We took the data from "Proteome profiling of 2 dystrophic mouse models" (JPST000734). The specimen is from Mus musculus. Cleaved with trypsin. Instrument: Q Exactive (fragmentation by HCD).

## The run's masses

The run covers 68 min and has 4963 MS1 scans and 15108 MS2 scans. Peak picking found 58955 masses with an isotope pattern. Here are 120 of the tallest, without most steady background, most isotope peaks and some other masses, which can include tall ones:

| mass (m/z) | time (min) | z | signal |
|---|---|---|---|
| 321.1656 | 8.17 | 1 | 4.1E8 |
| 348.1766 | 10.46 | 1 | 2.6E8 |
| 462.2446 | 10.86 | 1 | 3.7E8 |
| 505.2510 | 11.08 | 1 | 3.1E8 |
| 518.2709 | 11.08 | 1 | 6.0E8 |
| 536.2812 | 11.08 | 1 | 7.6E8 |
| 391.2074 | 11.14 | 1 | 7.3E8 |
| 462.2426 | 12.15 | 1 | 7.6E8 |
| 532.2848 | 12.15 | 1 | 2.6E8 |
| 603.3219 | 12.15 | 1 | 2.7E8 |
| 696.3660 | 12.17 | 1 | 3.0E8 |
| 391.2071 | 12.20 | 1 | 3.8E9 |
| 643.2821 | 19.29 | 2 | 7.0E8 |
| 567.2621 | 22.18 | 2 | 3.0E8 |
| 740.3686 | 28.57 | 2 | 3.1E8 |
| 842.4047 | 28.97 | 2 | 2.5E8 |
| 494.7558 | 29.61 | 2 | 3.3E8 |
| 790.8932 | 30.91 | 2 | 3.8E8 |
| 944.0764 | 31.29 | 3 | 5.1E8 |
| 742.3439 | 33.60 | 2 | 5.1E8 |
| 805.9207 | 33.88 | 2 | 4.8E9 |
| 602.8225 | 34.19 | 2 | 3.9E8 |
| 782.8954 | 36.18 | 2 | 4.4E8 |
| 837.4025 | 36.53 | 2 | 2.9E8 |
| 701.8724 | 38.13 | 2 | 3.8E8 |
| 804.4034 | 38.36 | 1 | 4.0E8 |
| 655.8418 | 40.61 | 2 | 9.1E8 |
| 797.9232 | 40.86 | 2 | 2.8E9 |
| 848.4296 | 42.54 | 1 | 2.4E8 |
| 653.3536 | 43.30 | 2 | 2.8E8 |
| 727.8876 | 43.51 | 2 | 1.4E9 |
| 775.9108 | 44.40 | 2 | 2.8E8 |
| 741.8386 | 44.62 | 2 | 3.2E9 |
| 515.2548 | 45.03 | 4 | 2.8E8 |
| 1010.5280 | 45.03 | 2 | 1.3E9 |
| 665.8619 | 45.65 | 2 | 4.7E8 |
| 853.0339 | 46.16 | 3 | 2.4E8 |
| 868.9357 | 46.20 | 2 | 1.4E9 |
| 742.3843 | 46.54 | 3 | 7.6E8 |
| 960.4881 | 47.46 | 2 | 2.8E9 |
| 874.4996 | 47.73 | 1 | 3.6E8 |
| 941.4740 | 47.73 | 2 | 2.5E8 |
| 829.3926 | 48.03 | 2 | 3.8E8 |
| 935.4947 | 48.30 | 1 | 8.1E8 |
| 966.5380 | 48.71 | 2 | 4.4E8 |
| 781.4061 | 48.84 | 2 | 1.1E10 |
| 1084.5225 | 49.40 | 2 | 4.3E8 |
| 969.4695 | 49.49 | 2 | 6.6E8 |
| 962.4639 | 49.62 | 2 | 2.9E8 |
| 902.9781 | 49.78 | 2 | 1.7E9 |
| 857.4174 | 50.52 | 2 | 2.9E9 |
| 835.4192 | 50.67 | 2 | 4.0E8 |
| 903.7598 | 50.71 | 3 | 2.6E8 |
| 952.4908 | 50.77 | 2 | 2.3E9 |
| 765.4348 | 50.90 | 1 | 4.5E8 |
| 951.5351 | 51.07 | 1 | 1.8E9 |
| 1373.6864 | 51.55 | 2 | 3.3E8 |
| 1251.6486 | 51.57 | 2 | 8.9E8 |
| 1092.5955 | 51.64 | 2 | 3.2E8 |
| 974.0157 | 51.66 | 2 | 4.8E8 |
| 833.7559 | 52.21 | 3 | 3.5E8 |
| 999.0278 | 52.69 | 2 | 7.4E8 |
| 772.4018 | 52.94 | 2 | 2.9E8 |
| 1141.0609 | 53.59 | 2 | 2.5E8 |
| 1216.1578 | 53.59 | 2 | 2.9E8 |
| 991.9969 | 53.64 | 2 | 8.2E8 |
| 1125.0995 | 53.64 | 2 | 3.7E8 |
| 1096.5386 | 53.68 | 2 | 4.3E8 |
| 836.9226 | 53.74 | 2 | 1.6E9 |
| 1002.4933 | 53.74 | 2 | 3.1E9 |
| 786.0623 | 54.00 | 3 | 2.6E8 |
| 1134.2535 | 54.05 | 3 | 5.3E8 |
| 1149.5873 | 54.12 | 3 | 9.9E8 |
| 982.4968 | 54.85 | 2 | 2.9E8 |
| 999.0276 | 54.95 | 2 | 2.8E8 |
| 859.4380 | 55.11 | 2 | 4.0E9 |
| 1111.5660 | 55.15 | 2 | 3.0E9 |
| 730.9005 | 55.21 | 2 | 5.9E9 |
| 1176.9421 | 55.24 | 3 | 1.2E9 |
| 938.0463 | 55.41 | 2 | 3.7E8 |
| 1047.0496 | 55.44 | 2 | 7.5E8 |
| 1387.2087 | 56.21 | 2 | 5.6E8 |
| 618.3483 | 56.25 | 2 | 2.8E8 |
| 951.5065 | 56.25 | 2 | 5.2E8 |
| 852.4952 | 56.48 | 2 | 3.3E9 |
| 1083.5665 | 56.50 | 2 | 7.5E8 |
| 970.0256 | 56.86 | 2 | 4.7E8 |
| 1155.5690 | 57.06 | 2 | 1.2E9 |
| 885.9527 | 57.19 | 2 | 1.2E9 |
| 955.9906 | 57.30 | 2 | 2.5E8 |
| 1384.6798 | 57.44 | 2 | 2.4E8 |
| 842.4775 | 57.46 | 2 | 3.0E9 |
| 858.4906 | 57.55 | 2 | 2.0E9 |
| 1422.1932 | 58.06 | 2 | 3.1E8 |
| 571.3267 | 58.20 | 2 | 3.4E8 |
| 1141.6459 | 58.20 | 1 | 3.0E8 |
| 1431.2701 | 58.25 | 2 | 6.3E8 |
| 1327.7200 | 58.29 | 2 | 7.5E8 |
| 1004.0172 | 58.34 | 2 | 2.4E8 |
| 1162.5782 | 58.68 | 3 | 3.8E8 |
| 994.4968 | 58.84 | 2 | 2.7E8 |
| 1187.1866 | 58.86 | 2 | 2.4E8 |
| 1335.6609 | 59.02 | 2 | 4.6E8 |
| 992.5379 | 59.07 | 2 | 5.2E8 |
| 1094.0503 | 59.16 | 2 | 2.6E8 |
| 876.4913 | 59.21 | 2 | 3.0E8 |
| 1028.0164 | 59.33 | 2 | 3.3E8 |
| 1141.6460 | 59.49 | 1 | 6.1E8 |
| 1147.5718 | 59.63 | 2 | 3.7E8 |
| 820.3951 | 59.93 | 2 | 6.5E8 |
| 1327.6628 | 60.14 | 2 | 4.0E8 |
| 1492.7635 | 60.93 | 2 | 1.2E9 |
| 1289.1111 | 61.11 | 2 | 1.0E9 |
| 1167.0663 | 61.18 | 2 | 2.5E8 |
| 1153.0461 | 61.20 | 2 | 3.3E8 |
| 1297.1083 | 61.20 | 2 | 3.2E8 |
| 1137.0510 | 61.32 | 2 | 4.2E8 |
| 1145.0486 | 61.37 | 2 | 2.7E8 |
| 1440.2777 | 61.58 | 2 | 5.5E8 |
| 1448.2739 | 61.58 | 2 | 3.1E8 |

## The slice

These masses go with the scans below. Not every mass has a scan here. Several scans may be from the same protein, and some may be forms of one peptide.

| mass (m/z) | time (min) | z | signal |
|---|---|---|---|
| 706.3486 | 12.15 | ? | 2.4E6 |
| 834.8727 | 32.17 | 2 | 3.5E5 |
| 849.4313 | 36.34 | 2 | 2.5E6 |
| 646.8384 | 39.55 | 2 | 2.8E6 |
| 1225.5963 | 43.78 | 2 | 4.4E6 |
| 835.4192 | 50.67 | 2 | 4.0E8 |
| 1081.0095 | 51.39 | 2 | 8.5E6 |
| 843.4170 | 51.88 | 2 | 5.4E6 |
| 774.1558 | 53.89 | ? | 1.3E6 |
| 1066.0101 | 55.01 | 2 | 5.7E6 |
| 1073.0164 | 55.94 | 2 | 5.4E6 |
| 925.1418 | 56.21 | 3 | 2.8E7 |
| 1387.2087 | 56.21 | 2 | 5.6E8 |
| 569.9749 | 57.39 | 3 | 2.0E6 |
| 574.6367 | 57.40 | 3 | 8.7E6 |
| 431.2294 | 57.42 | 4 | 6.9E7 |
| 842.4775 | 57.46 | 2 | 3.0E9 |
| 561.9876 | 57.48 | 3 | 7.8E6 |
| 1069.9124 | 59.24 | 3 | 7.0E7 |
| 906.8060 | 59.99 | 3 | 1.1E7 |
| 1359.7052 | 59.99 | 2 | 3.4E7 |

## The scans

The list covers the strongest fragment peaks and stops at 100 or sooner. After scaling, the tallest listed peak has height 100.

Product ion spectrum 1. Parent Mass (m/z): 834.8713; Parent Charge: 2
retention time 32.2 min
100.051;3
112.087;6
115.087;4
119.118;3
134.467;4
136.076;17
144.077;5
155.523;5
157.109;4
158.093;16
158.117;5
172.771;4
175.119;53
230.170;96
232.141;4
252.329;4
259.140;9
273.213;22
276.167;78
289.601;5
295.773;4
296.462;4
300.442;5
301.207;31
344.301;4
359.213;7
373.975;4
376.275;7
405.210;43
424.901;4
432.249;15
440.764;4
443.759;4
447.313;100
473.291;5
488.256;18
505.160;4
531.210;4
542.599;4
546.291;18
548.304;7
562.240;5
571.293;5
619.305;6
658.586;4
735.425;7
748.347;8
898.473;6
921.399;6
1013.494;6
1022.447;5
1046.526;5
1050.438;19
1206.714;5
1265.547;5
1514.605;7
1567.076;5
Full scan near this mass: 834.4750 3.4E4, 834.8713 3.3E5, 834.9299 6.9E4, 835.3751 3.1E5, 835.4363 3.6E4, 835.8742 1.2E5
Assigned peaks: immonium R-NH3 at 112.087 | immonium Y at 136.076 | y1-H2O at 157.109 | y1-NH3 at 158.093 | y1 at 175.119 | intact tag at 230.170 | y2-NH3 at 259.140 | a1 at 273.213 | y2 at 276.167 | b1 at 301.207 | y3 at 405.210 | b2 at 432.249 | int(YD[-18.0106]DE) at 505.160 | b3 at 546.291 | y5 at 619.305 | y6 at 748.347 | b6 at 921.399 | a7 at 1022.447 | b7 at 1050.438
Best hit: [+229.1629]-AMNYD[-18.0106]DEVDETR
Match probability: 45%
Lower-ranked matches: [+229.1629]-AMNYDD[-18.0106]EVDETR, 45%
The peaks do not settle the modification site.
Source protein: Titin (Ttn, A2ASS6)

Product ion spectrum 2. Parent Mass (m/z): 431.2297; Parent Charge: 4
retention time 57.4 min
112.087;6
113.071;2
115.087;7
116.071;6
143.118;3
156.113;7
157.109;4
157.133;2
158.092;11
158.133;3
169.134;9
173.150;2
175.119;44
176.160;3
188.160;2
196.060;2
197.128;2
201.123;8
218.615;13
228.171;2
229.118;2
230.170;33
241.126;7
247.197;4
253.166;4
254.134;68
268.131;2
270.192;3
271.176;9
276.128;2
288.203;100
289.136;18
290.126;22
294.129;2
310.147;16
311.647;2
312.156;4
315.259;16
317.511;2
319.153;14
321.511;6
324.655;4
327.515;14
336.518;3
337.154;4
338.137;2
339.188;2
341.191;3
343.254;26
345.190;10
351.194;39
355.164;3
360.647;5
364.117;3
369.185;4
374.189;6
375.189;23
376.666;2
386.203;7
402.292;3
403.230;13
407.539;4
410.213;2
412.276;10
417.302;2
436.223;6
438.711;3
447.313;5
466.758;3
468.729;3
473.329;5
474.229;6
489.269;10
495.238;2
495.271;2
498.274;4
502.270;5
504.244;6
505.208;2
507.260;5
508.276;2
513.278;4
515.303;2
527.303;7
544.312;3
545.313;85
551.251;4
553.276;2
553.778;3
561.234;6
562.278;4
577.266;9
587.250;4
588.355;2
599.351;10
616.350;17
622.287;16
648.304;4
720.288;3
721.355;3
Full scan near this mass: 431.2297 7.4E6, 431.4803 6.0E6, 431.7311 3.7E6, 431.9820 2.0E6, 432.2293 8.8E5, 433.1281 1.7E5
Assigned peaks: immonium R-NH3 at 112.087 | y1-H2O at 157.109 | y1-NH3 at 158.092 | int(PV-CO) at 169.134 | y1 at 175.119 | int(PV) at 197.128 | int(DL-CO) at 201.123 | int(DL) at 229.118 | intact tag at 230.170 | y2-H2O at 270.192 | y2-NH3 at 271.176 | y2 at 288.203 | int(PVD) at 312.156 | a1 at 315.259 | b1 at 343.254 | int(LD[+37.9469]P) at 364.117 | y6 2+ at 376.666 | y3-NH3 at 386.203 | a2 at 402.292 | y3 at 403.230 | b2-H2O at 412.276 | y8 2+ at 468.729 | y9-H2O 2+ at 495.238 | y9 2+ at 504.244 | b3-H2O at 527.303 | b3 at 545.313 | y10 2+ at 553.778 | a4 at 588.355 | y5 at 599.351 | b4 at 616.350
Best hit: [+229.1629]-ISDAVAALDPVDLR and a calcium ion in place of two protons (+37.947 Da), position not fixed by the fragments
Match probability: 90%
Lower-ranked matches: none found
Source protein: Myomesin 2 (Myom2, Q14BI5)

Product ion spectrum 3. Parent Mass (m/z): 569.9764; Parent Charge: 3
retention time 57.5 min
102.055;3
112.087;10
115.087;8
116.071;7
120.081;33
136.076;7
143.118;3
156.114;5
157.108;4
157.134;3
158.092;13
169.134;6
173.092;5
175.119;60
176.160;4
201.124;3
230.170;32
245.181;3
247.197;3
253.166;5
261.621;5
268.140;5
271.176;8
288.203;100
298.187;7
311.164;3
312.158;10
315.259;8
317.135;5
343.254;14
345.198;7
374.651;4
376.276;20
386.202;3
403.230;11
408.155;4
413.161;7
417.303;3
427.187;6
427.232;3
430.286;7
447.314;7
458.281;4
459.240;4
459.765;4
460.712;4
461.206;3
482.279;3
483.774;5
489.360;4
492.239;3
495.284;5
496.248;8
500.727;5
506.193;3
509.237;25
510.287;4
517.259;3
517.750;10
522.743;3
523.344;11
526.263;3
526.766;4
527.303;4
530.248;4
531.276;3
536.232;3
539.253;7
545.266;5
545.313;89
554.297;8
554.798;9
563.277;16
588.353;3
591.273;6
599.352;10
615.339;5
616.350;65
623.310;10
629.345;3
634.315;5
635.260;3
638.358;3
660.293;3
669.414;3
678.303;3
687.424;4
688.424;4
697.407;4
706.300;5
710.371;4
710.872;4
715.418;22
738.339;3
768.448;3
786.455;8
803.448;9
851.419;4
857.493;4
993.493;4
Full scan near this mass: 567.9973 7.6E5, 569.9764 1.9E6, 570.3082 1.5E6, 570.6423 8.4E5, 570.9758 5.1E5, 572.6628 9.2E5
Against scan 2, the neutral mass is about 13.98 Da lighter. Recurring here: that scan's b1, b3, b4, y1 and y2.
Assigned peaks: immonium R-NH3 at 112.087 | y1-H2O at 157.108 | y1-NH3 at 158.092 | y1 at 175.119 | intact tag at 230.170 | y2-NH3 at 271.176 | y2 at 288.203 | y5 2+ at 312.158 | a1 at 315.259 | b1 at 343.254 | y3 at 427.187 | b2 at 430.286 | b3-H2O at 527.303 | b3 at 545.313 | a4 at 588.353 | b4 at 616.350 | y5 at 623.310 | a5 at 687.424 | b5-H2O at 697.407 | b5 at 715.418 | y6 at 738.339 | b6-H2O at 768.448 | b6 at 786.455 | y7 at 851.419 | b7 at 857.493 | y9 at 993.493
Best hit: [+229.1629]-ISDAVAALDPVDLR with an aluminium ion in place of three protons (+23.958 Da); the site is not settled
Match probability: 90%
Lower-ranked matches: none found
Source protein: Myomesin 2 (Myom2, Q14BI5)

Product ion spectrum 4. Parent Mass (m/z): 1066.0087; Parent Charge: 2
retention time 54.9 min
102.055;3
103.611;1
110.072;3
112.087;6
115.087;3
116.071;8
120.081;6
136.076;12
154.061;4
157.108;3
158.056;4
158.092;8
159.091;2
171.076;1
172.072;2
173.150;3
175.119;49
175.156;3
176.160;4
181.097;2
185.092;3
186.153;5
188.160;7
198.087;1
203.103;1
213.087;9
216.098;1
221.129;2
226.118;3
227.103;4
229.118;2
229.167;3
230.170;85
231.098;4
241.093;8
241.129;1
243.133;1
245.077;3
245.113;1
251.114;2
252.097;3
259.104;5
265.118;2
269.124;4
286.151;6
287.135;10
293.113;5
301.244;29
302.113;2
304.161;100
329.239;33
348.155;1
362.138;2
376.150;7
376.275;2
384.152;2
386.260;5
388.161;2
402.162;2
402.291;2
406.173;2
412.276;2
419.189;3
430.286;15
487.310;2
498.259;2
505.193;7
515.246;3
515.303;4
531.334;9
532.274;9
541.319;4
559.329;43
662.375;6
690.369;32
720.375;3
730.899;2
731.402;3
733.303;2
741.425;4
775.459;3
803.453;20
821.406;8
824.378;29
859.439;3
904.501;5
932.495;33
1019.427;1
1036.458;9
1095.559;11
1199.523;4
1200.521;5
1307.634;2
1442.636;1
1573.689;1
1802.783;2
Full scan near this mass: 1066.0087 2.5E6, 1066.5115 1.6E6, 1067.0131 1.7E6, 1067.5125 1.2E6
Assigned peaks: immonium E at 102.055 | immonium R-NH3 at 112.087 | immonium Y at 136.076 | y1-H2O at 157.108 | y1-NH3 at 158.092 | y1 at 175.119 | int(PD-CO) at 185.092 | int(TE-CO) at 203.103 | int(PD) at 213.087 | int(LD) at 229.118 | intact tag at 230.170 | int(TE) at 231.098 | int(LE) at 243.133 | int(DE) at 245.077 | int(EY-CO) at 265.118 | y2-H2O at 286.151 | y2-NH3 at 287.135 | int(EY) at 293.113 | a1 at 301.244 | y2 at 304.161 | b1 at 329.239 | int(TEM) at 362.138 | int(YPD) at 376.150 | y3-NH3 at 402.162 | a2 at 402.291 | b2-H2O at 412.276 | y3 at 419.189 | b2 at 430.286 | int(EYPD) at 505.193 | y4-NH3 at 515.246 | a3 at 531.334 | y4 at 532.274 | b3-H2O at 541.319 | b3 at 559.329 | a4 at 662.375 | b4 at 690.369 | int(PDYELD) at 733.303 | a5 at 775.459 | b5 at 803.453 | y6 at 824.378 | a6 at 904.501 | b6 at 932.495 | y8-NH3 at 1019.427 | y8 at 1036.458 | b7 at 1095.559 | y9 at 1199.523 | y9 isotope at 1200.521 | b9 at 1307.634 | y14 at 1802.783
Best hit: [+229.1629]-VTEMLEYPDYELDER
Match probability: 99%
Lower-ranked matches: none found
Source protein: Titin (Ttn, A2ASS6)

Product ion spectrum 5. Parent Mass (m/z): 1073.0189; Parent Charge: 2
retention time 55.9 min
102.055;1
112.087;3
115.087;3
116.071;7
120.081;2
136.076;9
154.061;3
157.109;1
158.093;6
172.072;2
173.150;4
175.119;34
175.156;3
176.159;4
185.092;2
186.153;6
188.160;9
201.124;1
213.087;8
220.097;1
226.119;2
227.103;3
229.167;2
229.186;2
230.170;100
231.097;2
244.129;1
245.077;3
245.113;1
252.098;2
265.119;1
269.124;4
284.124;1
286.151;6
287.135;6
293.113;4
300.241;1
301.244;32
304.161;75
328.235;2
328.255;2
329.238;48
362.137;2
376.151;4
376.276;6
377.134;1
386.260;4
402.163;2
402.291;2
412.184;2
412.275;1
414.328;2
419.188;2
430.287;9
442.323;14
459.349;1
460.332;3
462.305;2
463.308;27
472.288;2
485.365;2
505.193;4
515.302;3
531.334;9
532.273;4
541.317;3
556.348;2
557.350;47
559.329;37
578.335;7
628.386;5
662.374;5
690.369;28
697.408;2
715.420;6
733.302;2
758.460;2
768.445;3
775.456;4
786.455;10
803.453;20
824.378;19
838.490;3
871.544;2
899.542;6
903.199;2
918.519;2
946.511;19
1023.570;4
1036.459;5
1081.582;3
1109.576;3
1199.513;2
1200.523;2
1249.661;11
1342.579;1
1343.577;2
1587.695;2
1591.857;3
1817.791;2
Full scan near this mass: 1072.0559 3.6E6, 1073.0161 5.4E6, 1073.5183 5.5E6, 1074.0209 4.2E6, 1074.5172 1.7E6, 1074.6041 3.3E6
Relative to scan 4, this peptide measures about 14.02 Da heavier. Recurring here: that scan's b5, y1, y2, y3, y4, y6, y8 and y9. Moved by the same mass: scan 4's b6 to 946.511, b7 to 1109.576.
Assigned peaks: immonium E at 102.055 | immonium R-NH3 at 112.087 | immonium Y at 136.076 | y1-H2O at 157.109 | y1-NH3 at 158.093 | y1 at 175.119 | int(PD-CO) at 185.092 | int(PD) at 213.087 | intact tag at 230.170 | int(TE) at 231.097 | int(DE) at 245.077 | int(YE-CO) at 265.119 | y2-H2O at 286.151 | y2-NH3 at 287.135 | int(YE) at 293.113 | a1 at 301.244 | y2 at 304.161 | b1 at 329.238 | int(TEM) at 362.137 | int(YPD) at 376.151 | y3-NH3 at 402.163 | a2 at 402.291 | b2-H2O at 412.275 | y3 at 419.188 | b2 at 430.287 | int(PDYE) at 505.193 | a3 at 531.334 | y4 at 532.273 | b3-H2O at 541.317 | b3 at 559.329 | a4 at 662.374 | b4 at 690.369 | int(PDYELD) at 733.302 | a5 at 775.456 | b5 at 803.453 | y6 at 824.378 | a6 at 918.519 | b6 at 946.511 | y8 at 1036.459 | a7 at 1081.582 | b7 at 1109.576 | y9 at 1199.513 | y9 isotope at 1200.523 | y10 at 1342.579 | y10 isotope at 1343.577
Best hit: [+229.1629]-VTEMLE[+14.0157]YPDYELDER
Match probability: 90%
Lower-ranked matches: none found
Source protein: Titin (Ttn, A2ASS6)

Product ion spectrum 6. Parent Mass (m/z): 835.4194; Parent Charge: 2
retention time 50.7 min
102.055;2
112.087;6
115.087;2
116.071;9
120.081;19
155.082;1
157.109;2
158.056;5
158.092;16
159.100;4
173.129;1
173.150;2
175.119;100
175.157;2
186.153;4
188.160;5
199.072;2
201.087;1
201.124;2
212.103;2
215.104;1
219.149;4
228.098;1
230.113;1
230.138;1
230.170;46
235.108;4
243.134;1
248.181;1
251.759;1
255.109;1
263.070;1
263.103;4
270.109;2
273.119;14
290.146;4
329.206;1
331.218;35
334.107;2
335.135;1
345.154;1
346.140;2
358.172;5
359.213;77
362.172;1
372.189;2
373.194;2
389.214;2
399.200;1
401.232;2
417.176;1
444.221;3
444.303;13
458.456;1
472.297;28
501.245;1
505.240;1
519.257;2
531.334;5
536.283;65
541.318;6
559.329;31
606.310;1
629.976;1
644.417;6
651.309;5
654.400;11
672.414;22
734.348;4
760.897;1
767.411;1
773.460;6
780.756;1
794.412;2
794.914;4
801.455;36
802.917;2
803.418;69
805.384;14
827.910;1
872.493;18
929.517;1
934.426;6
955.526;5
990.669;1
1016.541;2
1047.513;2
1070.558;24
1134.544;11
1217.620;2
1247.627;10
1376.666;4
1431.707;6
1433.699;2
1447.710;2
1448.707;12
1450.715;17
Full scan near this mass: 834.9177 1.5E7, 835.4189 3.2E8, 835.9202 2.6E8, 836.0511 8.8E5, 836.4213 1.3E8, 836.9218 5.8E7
Assigned peaks: immonium E at 102.055 | immonium R-NH3 at 112.087 | immonium F at 120.081 | y1-H2O at 157.109 | y1-NH3 at 158.092 | int(IS-CO) at 173.129 | y1 at 175.119 | int(EA) at 201.087 | int(IS) at 201.124 | int(VD) at 215.104 | intact tag at 230.170 | int(DF-CO) at 235.108 | int(LE) at 243.134 | int(M[+15.9949]D) at 263.070 | int(DF) at 263.103 | y2-NH3 at 273.119 | y2 at 290.146 | a1 at 331.218 | int(AM[+15.9949]D) at 334.107 | b1 at 359.213 | int(DFV) at 362.172 | y3-NH3 at 372.189 | y3 at 389.214 | a2 at 444.303 | b2 at 472.297 | y4-NH3 at 519.257 | a3 at 531.334 | y4 at 536.283 | b3-H2O at 541.318 | b3 at 559.329 | a4 at 644.417 | y5 at 651.309 | b4-H2O at 654.400 | b4 at 672.414 | y6-CH4SO at 734.348 | a5 at 773.460 | b5 at 801.455 | p-CH4SO 2+ at 803.418 | y7-CH4SO at 805.384 | b6 at 872.493 | y8-CH4SO at 934.426 | b7-CH4SO at 955.526 | y9-CH4SO at 1047.513 | b8-CH4SO at 1070.558 | y10-CH4SO at 1134.544 | b9-CH4SO at 1217.620 | y11-CH4SO at 1247.627
Best hit: [+229.1629]-EISLEAM[+15.9949]DFVDR
Match probability: 99%
Lower-ranked matches: none found
Source protein: Titin (Ttn, A2ASS6)

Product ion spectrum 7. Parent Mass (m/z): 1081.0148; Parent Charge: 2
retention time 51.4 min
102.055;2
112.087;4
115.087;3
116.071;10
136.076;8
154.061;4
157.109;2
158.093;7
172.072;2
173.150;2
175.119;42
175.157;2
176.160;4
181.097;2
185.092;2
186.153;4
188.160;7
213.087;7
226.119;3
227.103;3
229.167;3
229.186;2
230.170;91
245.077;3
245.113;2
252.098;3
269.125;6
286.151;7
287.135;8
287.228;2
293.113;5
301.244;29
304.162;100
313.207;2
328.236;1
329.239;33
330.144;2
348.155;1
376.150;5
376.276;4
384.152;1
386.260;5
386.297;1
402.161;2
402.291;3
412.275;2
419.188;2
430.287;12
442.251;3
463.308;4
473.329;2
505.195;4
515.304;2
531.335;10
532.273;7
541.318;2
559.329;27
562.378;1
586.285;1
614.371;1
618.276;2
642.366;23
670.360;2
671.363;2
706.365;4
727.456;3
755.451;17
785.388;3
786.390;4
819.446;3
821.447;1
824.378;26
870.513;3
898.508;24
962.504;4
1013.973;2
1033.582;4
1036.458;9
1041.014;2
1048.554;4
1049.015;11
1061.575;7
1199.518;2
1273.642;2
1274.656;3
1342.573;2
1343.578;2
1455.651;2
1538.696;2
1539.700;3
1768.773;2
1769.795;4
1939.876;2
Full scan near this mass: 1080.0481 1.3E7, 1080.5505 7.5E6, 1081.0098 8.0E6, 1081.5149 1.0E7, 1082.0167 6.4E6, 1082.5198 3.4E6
Relative to scan 5, the neutral mass is about 15.99 Da heavier. Shared peaks include that scan's y1, y2, y3, y4, y6, y8, y9 and y10. Shifted by that mass: scan 5's b4 to 706.365, b5 to 819.446, b6 to 962.504.
Assigned peaks: immonium E at 102.055 | immonium R-NH3 at 112.087 | immonium Y at 136.076 | y1-H2O at 157.109 | y1-NH3 at 158.093 | y1 at 175.119 | int(PD-CO) at 185.092 | int(PD) at 213.087 | intact tag at 230.170 | int(DE) at 245.077 | y2-H2O at 286.151 | y2-NH3 at 287.135 | int(YE) at 293.113 | a1 at 301.244 | y2 at 304.162 | b1 at 329.239 | int(YPD) at 376.150 | y3-NH3 at 402.161 | a2 at 402.291 | b2-H2O at 412.275 | y3 at 419.188 | b2 at 430.287 | int(PDYE) at 505.195 | a3 at 531.335 | y4 at 532.273 | b3-H2O at 541.318 | b3 at 559.329 | int(PDYEL) at 618.276 | b4-CH4SO at 642.366 | b4 at 706.365 | b5-CH4SO at 755.451 | b5 at 819.446 | y6 at 824.378 | b6-CH4SO at 898.508 | b6 at 962.504 | y8 at 1036.458 | p-CH4SO 2+ at 1049.015 | b7-CH4SO at 1061.575 | y9 at 1199.518 | y10 at 1342.573 | y10 isotope at 1343.578 | y12-CH4SO at 1538.696
Best hit: [+229.1629]-VTEM[+15.9949]LE[+14.0157]YPDYELDER
Match probability: 90%
Lower-ranked matches: none found
Source protein: Titin (Ttn, A2ASS6)

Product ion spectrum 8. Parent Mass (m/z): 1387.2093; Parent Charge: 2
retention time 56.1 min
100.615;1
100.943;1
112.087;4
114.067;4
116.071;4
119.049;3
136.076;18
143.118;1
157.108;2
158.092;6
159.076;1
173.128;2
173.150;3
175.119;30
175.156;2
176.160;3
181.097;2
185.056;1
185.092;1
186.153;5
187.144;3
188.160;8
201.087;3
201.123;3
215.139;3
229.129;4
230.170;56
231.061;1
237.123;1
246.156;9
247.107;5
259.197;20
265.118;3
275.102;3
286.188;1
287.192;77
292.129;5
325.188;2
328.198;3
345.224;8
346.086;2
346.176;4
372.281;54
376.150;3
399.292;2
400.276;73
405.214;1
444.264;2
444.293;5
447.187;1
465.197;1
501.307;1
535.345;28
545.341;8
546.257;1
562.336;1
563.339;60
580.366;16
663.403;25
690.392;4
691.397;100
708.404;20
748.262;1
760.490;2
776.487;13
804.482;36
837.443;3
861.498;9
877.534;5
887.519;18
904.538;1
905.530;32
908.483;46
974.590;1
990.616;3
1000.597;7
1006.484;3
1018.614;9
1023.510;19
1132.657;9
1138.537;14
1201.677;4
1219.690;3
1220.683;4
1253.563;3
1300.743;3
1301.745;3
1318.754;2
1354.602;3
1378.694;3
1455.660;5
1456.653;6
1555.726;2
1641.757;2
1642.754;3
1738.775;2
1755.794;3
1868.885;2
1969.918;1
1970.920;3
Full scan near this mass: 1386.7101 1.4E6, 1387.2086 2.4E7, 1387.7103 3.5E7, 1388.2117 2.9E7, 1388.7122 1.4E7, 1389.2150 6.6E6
Assigned peaks: immonium R-NH3 at 112.087 | immonium Y at 136.076 | y1-H2O at 157.108 | y1-NH3 at 158.092 | int(VT-CO) at 173.128 | y1 at 175.119 | int(LT-CO) at 187.144 | int(AE) at 201.087 | int(VT) at 201.123 | int(LT) at 215.139 | y2-NH3 at 229.129 | intact tag at 230.170 | int(DD) at 231.061 | int(YT-CO) at 237.123 | y2 at 246.156 | int(YT-H2O) at 247.107 | a1 at 259.197 | int(YT) at 265.118 | b1 at 287.192 | int(YQ) at 292.129 | y3-NH3 at 328.198 | y3 at 345.224 | int(DDD) at 346.086 | a2 at 372.281 | b2 at 400.276 | int(LYQ) at 405.214 | y4 at 444.293 | int(AEYT) at 465.197 | a3 at 535.345 | y5 at 545.341 | b3 at 563.339 | a4 at 663.403 | y6-H2O at 690.392 | b4 at 691.397 | y6 at 708.404 | a5 at 776.487 | b5 at 804.482 | y7 at 837.443 | a6 at 877.534 | b6-H2O at 887.519 | b6 at 905.530 | y8 at 908.483 | a7 at 990.616 | b7-H2O at 1000.597 | y9-NH3 at 1006.484 | b7 at 1018.614 | y9 at 1023.510 | b8 at 1132.657 | y10 at 1138.537 | b9-H2O at 1201.677 | b9 at 1219.690 | b9 isotope at 1220.683 | y11 at 1253.563 | b10-H2O at 1300.743 | b10-H2O isotope at 1301.745 | b10 at 1318.754 | y12 at 1354.602 | p-NH3 2+ at 1378.694 | y13 at 1455.660 | y13 isotope at 1456.653 | y15 at 1641.757 | y15 isotope at 1642.754 | y16-NH3 at 1738.775 | y16 at 1755.794 | y17 at 1868.885 | y18 at 1969.918 | y18 isotope at 1970.920
Best hit: [+229.1629]-GLYQLTINSVTTDDDAEYTVVAR
Match probability: 99%
Lower-ranked matches: none found
Source protein: Titin (Ttn, A2ASS6)

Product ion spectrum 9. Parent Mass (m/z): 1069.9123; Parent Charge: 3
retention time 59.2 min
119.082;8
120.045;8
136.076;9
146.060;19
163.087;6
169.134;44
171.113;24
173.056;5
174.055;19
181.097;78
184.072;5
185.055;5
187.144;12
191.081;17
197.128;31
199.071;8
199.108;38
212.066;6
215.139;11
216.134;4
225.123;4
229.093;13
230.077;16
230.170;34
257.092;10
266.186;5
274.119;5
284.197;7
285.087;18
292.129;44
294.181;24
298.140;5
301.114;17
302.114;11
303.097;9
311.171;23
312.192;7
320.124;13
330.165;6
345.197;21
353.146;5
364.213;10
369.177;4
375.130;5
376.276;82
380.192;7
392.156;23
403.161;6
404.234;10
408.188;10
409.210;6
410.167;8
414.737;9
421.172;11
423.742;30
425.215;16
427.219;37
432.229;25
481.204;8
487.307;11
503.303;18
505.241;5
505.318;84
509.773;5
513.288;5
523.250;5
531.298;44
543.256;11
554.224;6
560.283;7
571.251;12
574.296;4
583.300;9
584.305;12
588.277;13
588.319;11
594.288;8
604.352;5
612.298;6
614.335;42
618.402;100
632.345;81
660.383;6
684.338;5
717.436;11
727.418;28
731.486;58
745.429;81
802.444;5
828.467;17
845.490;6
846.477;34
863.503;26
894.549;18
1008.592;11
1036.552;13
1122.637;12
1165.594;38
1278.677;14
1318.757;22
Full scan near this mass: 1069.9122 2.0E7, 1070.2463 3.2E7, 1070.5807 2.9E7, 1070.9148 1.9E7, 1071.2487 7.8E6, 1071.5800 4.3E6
Assigned peaks: immonium Y at 136.076 | int(PV-CO) at 169.134 | int(PT-CO) at 171.113 | int(DG) at 173.056 | int(PT-H2O) at 181.097 | int(TI-CO) at 187.144 | int(PV) at 197.128 | int(PT) at 199.108 | int(TI) at 215.139 | int(NN) at 229.093 | int(DGG) at 230.077 | intact tag at 230.170 | int(TW[+3.9949]-H2O) at 274.119 | int(TW[+3.9949]) at 292.129 | int(IPT-H2O) at 294.181 | int(DGGA) at 301.114 | int(W[+3.9949]E-H2O) at 302.114 | int(PVN) at 311.171 | int(IPT) at 312.192 | int(W[+3.9949]E) at 320.124 | int(TID) at 330.165 | b1 at 345.197 | y1 at 376.276 | int(NNY) at 392.156 | int(TW[+3.9949]E-H2O) at 403.161 | a2 at 404.234 | int(TW[+3.9949]E) at 421.172 | int(PVNN) at 425.215 | int(PTID) at 427.219 | b2 at 432.229 | y2-H2O at 487.307 | a3 at 503.303 | int(NNYI) at 505.241 | y2 at 505.318 | b3-H2O at 513.288 | b3 at 531.298 | int(PVNNY) at 588.277 | a4 at 604.352 | b4-H2O at 614.335 | y3 at 618.402 | b4 at 632.345 | a5 at 717.436 | b5-H2O at 727.418 | y4 at 731.486 | b5 at 745.429 | b6-H2O at 828.467 | b6 at 846.477 | y5 at 894.549 | y6 at 1008.592 | b7 at 1036.552 | y7 at 1122.637 | b8 at 1165.594 | b9 at 1278.677 | y9 at 1318.757
Best hit: [+229.1629]-DSVTITW[+3.9949]EIPTIDGGAPVNNYIIEK[+229.1629]
Match probability: 90%
Lower-ranked matches: none found
Source protein: Titin (Ttn, A2ASS6)

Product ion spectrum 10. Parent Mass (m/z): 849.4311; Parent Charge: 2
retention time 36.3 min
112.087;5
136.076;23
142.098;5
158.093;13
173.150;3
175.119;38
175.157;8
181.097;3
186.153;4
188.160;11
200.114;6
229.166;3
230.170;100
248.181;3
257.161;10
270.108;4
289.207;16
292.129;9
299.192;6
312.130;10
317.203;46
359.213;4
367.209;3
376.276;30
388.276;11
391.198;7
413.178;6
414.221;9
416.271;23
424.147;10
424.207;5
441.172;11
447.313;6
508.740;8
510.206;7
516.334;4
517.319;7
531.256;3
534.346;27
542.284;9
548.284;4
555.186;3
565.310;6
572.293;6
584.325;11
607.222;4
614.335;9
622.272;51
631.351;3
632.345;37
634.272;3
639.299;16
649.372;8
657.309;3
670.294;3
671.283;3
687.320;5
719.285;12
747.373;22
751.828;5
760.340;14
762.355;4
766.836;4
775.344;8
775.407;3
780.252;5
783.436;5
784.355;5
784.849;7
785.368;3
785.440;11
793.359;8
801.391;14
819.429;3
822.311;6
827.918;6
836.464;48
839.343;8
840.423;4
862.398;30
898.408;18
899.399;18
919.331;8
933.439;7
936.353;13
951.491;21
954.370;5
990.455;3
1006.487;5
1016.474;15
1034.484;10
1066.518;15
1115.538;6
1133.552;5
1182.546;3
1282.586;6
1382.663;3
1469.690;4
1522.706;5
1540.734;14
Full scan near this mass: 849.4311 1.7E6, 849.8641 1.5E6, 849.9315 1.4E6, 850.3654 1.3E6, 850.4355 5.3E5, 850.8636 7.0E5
Assigned peaks: immonium R-NH3 at 112.087 | immonium Y at 136.076 | y1-NH3 at 158.093 | y1 at 175.119 | intact tag at 230.170 | y2-NH3 at 257.161 | a1 at 289.207 | b1 at 317.203 | a2 at 388.276 | int(VYQ) at 391.198 | b2 at 416.271 | b3 at 517.319 | y4-NH3 at 548.284 | y4 at 565.310 | b4-H2O at 614.335 | b4 at 632.345 | b5 at 747.373 | y7-NH3 at 819.429 | y7 at 836.464 | p-H2O 2+ at 840.423 | b6 at 862.398 | b7 at 933.439 | y8 at 951.491 | a8 at 1006.487 | b8-H2O at 1016.474 | b8 at 1034.484 | y9 at 1066.518 | b9-H2O at 1115.538 | b9 at 1133.552 | y11 at 1282.586
Best hit: [+229.1629]-SVTDDDATVYQVR
Match probability: 99%
Lower-ranked matches: none found
Source protein: Titin (Ttn, A2ASS6)

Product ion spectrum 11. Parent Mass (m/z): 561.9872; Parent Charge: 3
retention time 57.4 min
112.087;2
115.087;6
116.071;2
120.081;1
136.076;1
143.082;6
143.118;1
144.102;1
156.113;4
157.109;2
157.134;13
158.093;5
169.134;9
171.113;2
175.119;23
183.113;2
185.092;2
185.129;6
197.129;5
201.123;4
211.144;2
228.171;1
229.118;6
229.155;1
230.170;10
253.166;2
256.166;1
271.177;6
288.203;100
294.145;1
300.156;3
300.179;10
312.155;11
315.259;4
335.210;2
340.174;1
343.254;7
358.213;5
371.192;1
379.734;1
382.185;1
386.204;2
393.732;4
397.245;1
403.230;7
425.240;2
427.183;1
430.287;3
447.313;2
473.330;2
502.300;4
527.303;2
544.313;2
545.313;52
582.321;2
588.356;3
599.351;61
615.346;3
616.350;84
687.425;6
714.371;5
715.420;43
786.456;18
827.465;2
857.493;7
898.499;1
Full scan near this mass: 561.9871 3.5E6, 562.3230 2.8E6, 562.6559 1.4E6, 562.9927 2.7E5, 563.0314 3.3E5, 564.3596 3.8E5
Against scan 3, this peptide measures about 23.97 Da lighter. Shared peaks include scan 3's b2, b3, b4, b5, b6, b7, y1 and y2. Shifted by that mass, divided by the ion's charge: that scan's y3 to 403.230, y5 to 599.351, y5 2+ to 300.179, y6 to 714.371, y7 to 827.465.
Assigned peaks: immonium R-NH3 at 112.087 | int(AA-CO) at 115.087 | int(AA) at 143.082 | int(AV-CO) at 143.118 | y1-H2O at 157.109 | int(AL-CO) at 157.134 | y1-NH3 at 158.093 | int(PV-CO) at 169.134 | int(AV) at 171.113 | y1 at 175.119 | int(AL) at 185.129 | int(PV) at 197.129 | int(LD-CO) at 201.123 | int(LD) at 229.118 | intact tag at 230.170 | int(AAL) at 256.166 | y2-NH3 at 271.177 | y2 at 288.203 | int(ALD) at 300.156 | y5 2+ at 300.179 | int(DPV) at 312.155 | a1 at 315.259 | b1 at 343.254 | int(AALD) at 371.192 | y3-NH3 at 386.204 | y3 at 403.230 | int(LDPV) at 425.240 | int(DPVD) at 427.183 | b2 at 430.287 | y4 at 502.300 | b3-H2O at 527.303 | b3 at 545.313 | y5-NH3 at 582.321 | a4 at 588.356 | y5 at 599.351 | b4 at 616.350 | a5 at 687.425 | y6 at 714.371 | b5 at 715.420 | b6 at 786.456 | y7 at 827.465 | b7 at 857.493 | y8 at 898.499
Best hit: [+229.1629]-ISDAVAALDPVDLR
Match probability: 99%
Lower-ranked matches: none found
Source protein: Myomesin 2 (Myom2, Q14BI5)

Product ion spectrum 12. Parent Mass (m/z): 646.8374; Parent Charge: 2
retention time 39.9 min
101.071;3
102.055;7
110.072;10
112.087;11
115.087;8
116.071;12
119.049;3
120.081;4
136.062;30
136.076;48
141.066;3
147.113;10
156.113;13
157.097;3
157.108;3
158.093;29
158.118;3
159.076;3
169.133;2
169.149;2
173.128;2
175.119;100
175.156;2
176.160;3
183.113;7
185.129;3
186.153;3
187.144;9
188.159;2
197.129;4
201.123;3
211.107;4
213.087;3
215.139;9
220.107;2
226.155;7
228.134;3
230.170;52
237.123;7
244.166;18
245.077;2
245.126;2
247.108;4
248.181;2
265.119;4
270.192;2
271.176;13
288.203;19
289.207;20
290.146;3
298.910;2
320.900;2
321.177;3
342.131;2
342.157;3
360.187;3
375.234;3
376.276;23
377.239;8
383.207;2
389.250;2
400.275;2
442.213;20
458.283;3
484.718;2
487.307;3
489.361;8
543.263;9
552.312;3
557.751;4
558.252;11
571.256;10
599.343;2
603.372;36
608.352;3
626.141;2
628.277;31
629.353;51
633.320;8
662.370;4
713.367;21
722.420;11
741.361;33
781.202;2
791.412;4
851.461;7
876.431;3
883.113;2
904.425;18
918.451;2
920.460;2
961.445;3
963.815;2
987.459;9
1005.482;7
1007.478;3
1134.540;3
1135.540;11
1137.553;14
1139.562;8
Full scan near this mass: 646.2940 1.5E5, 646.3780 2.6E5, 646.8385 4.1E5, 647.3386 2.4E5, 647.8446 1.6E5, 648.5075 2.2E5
Assigned peaks: immonium E at 102.055 | immonium R-NH3 at 112.087 | immonium Y at 136.076 | y1-H2O at 157.108 | y1-NH3 at 158.093 | y1 at 175.119 | intact tag at 230.170 | y2-H2O at 270.192 | y2-NH3 at 271.176 | y2 at 288.203 | y3 at 389.250 | b2 at 442.213 | a3 at 543.263 | y4 at 552.312 | b3 at 571.256 | b4 at 628.277 | a5 at 713.367 | y6 at 722.420 | b5 at 741.361 | y7 at 851.461 | a6 at 876.431 | b6 at 904.425 | b7-H2O at 987.459
Best hit: [+229.1629]-D[-18.0106]DEGLYTLR
Match probability: 45%
Lower-ranked matches: [+229.1629]-DD[-18.0106]EGLYTLR, 45%
The peaks do not settle the modification site.
Source protein: Myomesin 2 (Myom2, Q14BI5)

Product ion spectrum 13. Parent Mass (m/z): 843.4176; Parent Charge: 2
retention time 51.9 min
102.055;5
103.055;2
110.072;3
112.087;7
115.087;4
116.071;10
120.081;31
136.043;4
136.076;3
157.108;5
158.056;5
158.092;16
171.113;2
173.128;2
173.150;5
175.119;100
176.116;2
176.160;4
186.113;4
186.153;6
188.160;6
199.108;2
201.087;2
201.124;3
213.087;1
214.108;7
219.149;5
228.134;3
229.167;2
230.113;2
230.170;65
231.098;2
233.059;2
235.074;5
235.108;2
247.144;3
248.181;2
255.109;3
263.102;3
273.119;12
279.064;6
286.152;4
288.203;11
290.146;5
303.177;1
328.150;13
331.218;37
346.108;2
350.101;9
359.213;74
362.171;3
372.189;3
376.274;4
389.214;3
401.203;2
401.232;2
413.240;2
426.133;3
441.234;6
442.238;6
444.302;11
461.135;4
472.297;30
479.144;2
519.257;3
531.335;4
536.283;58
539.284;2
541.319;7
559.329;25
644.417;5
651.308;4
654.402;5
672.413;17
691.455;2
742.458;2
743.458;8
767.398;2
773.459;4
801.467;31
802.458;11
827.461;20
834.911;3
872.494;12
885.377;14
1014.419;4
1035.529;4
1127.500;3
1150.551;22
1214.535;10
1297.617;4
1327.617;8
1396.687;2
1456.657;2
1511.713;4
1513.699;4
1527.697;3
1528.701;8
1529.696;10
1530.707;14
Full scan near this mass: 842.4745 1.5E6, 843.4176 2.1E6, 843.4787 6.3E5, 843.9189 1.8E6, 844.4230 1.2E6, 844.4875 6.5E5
Against scan 6, the neutral mass is about 16.00 Da heavier. The peaks in common include that scan's b3, b4, b6, y1, y2, y3, y4 and y5.
Assigned peaks: immonium E at 102.055 | immonium R-NH3 at 112.087 | immonium F at 120.081 | y1-H2O at 157.108 | y1-NH3 at 158.092 | int(IS-CO) at 173.128 | y1 at 175.119 | int(EA) at 201.087 | int(IS) at 201.124 | int(FV-CO) at 219.149 | intact tag at 230.170 | int(AM[+31.9898]) at 235.074 | int(DF-CO) at 235.108 | int(FV) at 247.144 | int(DF) at 263.102 | y2-NH3 at 273.119 | int(M[+31.9898]D) at 279.064 | y2 at 290.146 | a1 at 331.218 | int(AM[+31.9898]D) at 350.101 | b1 at 359.213 | int(DFV) at 362.171 | y3-NH3 at 372.189 | y3 at 389.214 | int(SLEA) at 401.203 | int(M[+31.9898]DF) at 426.133 | a2 at 444.302 | b2 at 472.297 | int(EAM[+31.9898]D) at 479.144 | y4-NH3 at 519.257 | a3 at 531.335 | y4 at 536.283 | b3-H2O at 541.319 | b3 at 559.329 | a4 at 644.417 | y5 at 651.308 | b4-H2O at 654.402 | b4 at 672.413 | b6 at 872.494 | y7 at 885.377 | y8 at 1014.419 | b7 at 1035.529 | y9 at 1127.500 | b8 at 1150.551 | y10 at 1214.535 | b9 at 1297.617 | y11 at 1327.617 | b10 at 1396.687 | b11 at 1511.713
Best hit: [+229.1629]-EISLEAM[+31.9898]DFVDR
Match probability: 90%
Lower-ranked matches: none found
Source protein: Titin (Ttn, A2ASS6)

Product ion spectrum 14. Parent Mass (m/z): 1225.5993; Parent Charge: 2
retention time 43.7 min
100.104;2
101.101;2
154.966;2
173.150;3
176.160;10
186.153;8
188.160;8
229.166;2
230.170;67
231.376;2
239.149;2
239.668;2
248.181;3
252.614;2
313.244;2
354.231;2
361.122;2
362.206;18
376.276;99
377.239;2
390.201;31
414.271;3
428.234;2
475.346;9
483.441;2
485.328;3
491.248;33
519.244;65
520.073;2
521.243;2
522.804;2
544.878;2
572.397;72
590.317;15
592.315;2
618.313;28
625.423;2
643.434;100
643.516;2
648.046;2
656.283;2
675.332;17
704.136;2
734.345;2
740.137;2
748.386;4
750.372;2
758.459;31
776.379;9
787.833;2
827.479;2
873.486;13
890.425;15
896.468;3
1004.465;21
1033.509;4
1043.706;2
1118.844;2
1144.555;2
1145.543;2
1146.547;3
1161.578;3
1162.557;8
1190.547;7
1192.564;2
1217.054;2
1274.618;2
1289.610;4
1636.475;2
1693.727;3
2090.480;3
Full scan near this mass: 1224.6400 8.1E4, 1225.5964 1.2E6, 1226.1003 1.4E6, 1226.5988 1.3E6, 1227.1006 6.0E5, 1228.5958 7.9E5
Assigned peaks: intact tag at 230.170 | a1 at 362.206 | y1 at 376.276 | b1 at 390.201 | y2 at 475.346 | a2 at 491.248 | b2 at 519.244 | y3 at 572.397 | a3 at 590.317 | b3 at 618.313 | y4-H2O at 625.423 | y4 at 643.434 | b4 at 675.332 | a5 at 748.386 | y5 at 758.459 | b5 at 776.379 | y6 at 873.486 | b6 at 890.425 | b7 at 1004.465 | y7 at 1033.509 | y8-NH3 at 1144.555 | y8 at 1161.578 | a8 at 1162.557 | b8 at 1190.547 | b9 at 1289.610
Best hit: [+229.1629]-C[+57.0215]EVGTNNWVQC[+57.0215]N[+0.9840]DAPVK[+229.1629]
Match probability: 99%
Lower-ranked matches: none found
Source protein: Myomesin 2 (Myom2, Q14BI5)

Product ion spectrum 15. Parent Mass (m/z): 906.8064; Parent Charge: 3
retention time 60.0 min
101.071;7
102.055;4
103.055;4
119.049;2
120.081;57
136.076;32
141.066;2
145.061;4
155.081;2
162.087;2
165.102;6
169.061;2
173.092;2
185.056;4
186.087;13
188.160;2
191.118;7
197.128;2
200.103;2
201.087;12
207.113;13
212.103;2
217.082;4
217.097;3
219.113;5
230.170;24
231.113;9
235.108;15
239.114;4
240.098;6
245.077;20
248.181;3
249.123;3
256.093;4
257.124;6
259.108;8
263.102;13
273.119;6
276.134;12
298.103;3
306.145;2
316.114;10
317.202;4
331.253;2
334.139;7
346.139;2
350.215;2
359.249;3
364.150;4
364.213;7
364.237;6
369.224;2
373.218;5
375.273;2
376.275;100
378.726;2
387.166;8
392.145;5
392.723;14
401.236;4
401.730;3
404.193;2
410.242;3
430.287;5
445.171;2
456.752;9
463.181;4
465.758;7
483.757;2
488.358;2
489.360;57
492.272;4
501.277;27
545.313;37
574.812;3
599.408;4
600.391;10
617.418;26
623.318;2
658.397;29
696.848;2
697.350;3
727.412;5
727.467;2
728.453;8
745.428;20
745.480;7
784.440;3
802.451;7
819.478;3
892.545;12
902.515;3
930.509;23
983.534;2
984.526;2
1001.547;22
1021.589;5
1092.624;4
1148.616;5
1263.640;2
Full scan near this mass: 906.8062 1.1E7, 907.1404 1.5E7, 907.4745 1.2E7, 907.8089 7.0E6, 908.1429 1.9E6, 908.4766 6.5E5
Assigned peaks: immonium Q at 101.071 | immonium E at 102.055 | immonium F at 120.081 | immonium Y at 136.076 | int(SG) at 145.061 | int(EA-CO) at 173.092 | int(GQ) at 186.087 | int(AF-CO) at 191.118 | int(QA) at 200.103 | int(EA) at 201.087 | int(AY-CO) at 207.113 | int(DE-CO) at 217.082 | int(AF) at 219.113 | intact tag at 230.170 | int(AY) at 235.108 | int(DE) at 245.077 | int(QQ) at 257.124 | int(FD) at 263.102 | int(SGQ) at 273.119 | int(FQ) at 276.134 | int(DEA-H2O) at 298.103 | int(AYA) at 306.145 | int(DEA) at 316.114 | b1 at 317.202 | int(AFD) at 334.139 | int(EAY-H2O) at 346.139 | y1-NH3 at 359.249 | int(EAY) at 364.150 | y1 at 376.275 | int(FDE) at 392.145 | int(FQQ) at 404.193 | b2 at 430.287 | int(AFDE) at 463.181 | y2 at 489.360 | b3 at 545.313 | y3-H2O at 599.408 | y3-NH3 at 600.391 | y3 at 617.418 | b4 at 658.397 | b5-H2O at 727.412 | y4-H2O at 727.467 | y4-NH3 at 728.453 | b5 at 745.428 | y4 at 745.480 | b6-H2O at 784.440 | b6 at 802.451 | y5 at 892.545 | a7 at 902.515 | b7 at 930.509 | b8-H2O at 983.534 | b8-NH3 at 984.526 | b8 at 1001.547 | y6 at 1021.589 | y7 at 1092.624 | b9 at 1148.616 | b10 at 1263.640
Best hit: [+229.1629]-SLDLSGQAFDEAYAEFQQLK[+229.1629]
Match probability: 99%
Lower-ranked matches: none found
Source protein: Myomesin 2 (Myom2, Q14BI5)

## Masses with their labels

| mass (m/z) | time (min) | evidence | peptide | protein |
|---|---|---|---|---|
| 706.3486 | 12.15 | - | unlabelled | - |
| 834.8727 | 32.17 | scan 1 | [+229.1629]-AMNYD[-18.0106]DEVDETR (site uncertain) | Ttn |
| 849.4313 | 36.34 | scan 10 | [+229.1629]-SVTDDDATVYQVR | Ttn |
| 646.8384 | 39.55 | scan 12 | [+229.1629]-D[-18.0106]DEGLYTLR (site uncertain) | Myom2 |
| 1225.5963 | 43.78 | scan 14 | [+229.1629]-C[+57.0215]EVGTNNWVQC[+57.0215]N[+0.9840]DAPVK[+229.1629] | Myom2 |
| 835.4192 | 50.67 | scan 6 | [+229.1629]-EISLEAM[+15.9949]DFVDR | Ttn |
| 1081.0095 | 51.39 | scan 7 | [+229.1629]-VTEM[+15.9949]LE[+14.0157]YPDYELDER | Ttn |
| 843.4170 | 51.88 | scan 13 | [+229.1629]-EISLEAM[+31.9898]DFVDR | Ttn |
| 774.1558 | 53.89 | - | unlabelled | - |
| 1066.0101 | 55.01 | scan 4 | [+229.1629]-VTEMLEYPDYELDER | Ttn |
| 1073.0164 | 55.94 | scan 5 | [+229.1629]-VTEMLE[+14.0157]YPDYELDER | Ttn |
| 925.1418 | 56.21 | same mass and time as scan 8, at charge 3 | [+229.1629]-GLYQLTINSVTTDDDAEYTVVAR | Ttn |
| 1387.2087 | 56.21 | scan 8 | [+229.1629]-GLYQLTINSVTTDDDAEYTVVAR | Ttn |
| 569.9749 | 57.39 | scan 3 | [+229.1629]-ISDAVAALDPVDLR plus an aluminium ion in place of three protons (+23.958 Da), site not determined | Myom2 |
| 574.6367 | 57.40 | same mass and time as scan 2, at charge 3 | [+229.1629]-ISDAVAALDPVDLR, carrying a calcium ion in place of two protons (+37.947 Da) at an undetermined site | Myom2 |
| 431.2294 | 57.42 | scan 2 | [+229.1629]-ISDAVAALDPVDLR plus a calcium ion in place of two protons (+37.947 Da), site not determined | Myom2 |
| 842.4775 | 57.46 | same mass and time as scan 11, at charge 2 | [+229.1629]-ISDAVAALDPVDLR | Myom2 |
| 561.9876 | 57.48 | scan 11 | [+229.1629]-ISDAVAALDPVDLR | Myom2 |
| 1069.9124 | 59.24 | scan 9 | [+229.1629]-DSVTITW[+3.9949]EIPTIDGGAPVNNYIIEK[+229.1629] | Ttn |
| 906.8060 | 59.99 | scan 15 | [+229.1629]-SLDLSGQAFDEAYAEFQQLK[+229.1629] | Myom2 |
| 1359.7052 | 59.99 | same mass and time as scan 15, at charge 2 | [+229.1629]-SLDLSGQAFDEAYAEFQQLK[+229.1629] | Myom2 |

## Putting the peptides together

- Scans 1, 4, 5, 6, 7, 8, 9, 10 and 13: 6 peptides of Titin (Ttn, A2ASS6). These scans cover residues 31341-31365, 31916-31930, 32780-32792, 33010-33021, 33262-33273 and 33534-33556 of its 35213 residues.
- Scans 2, 3, 11, 12, 14 and 15: 4 peptides of Myomesin 2 (Myom2, Q14BI5). These scans cover residues 348-356, 422-438, 471-484 and 1315-1334 of its 1463 residues.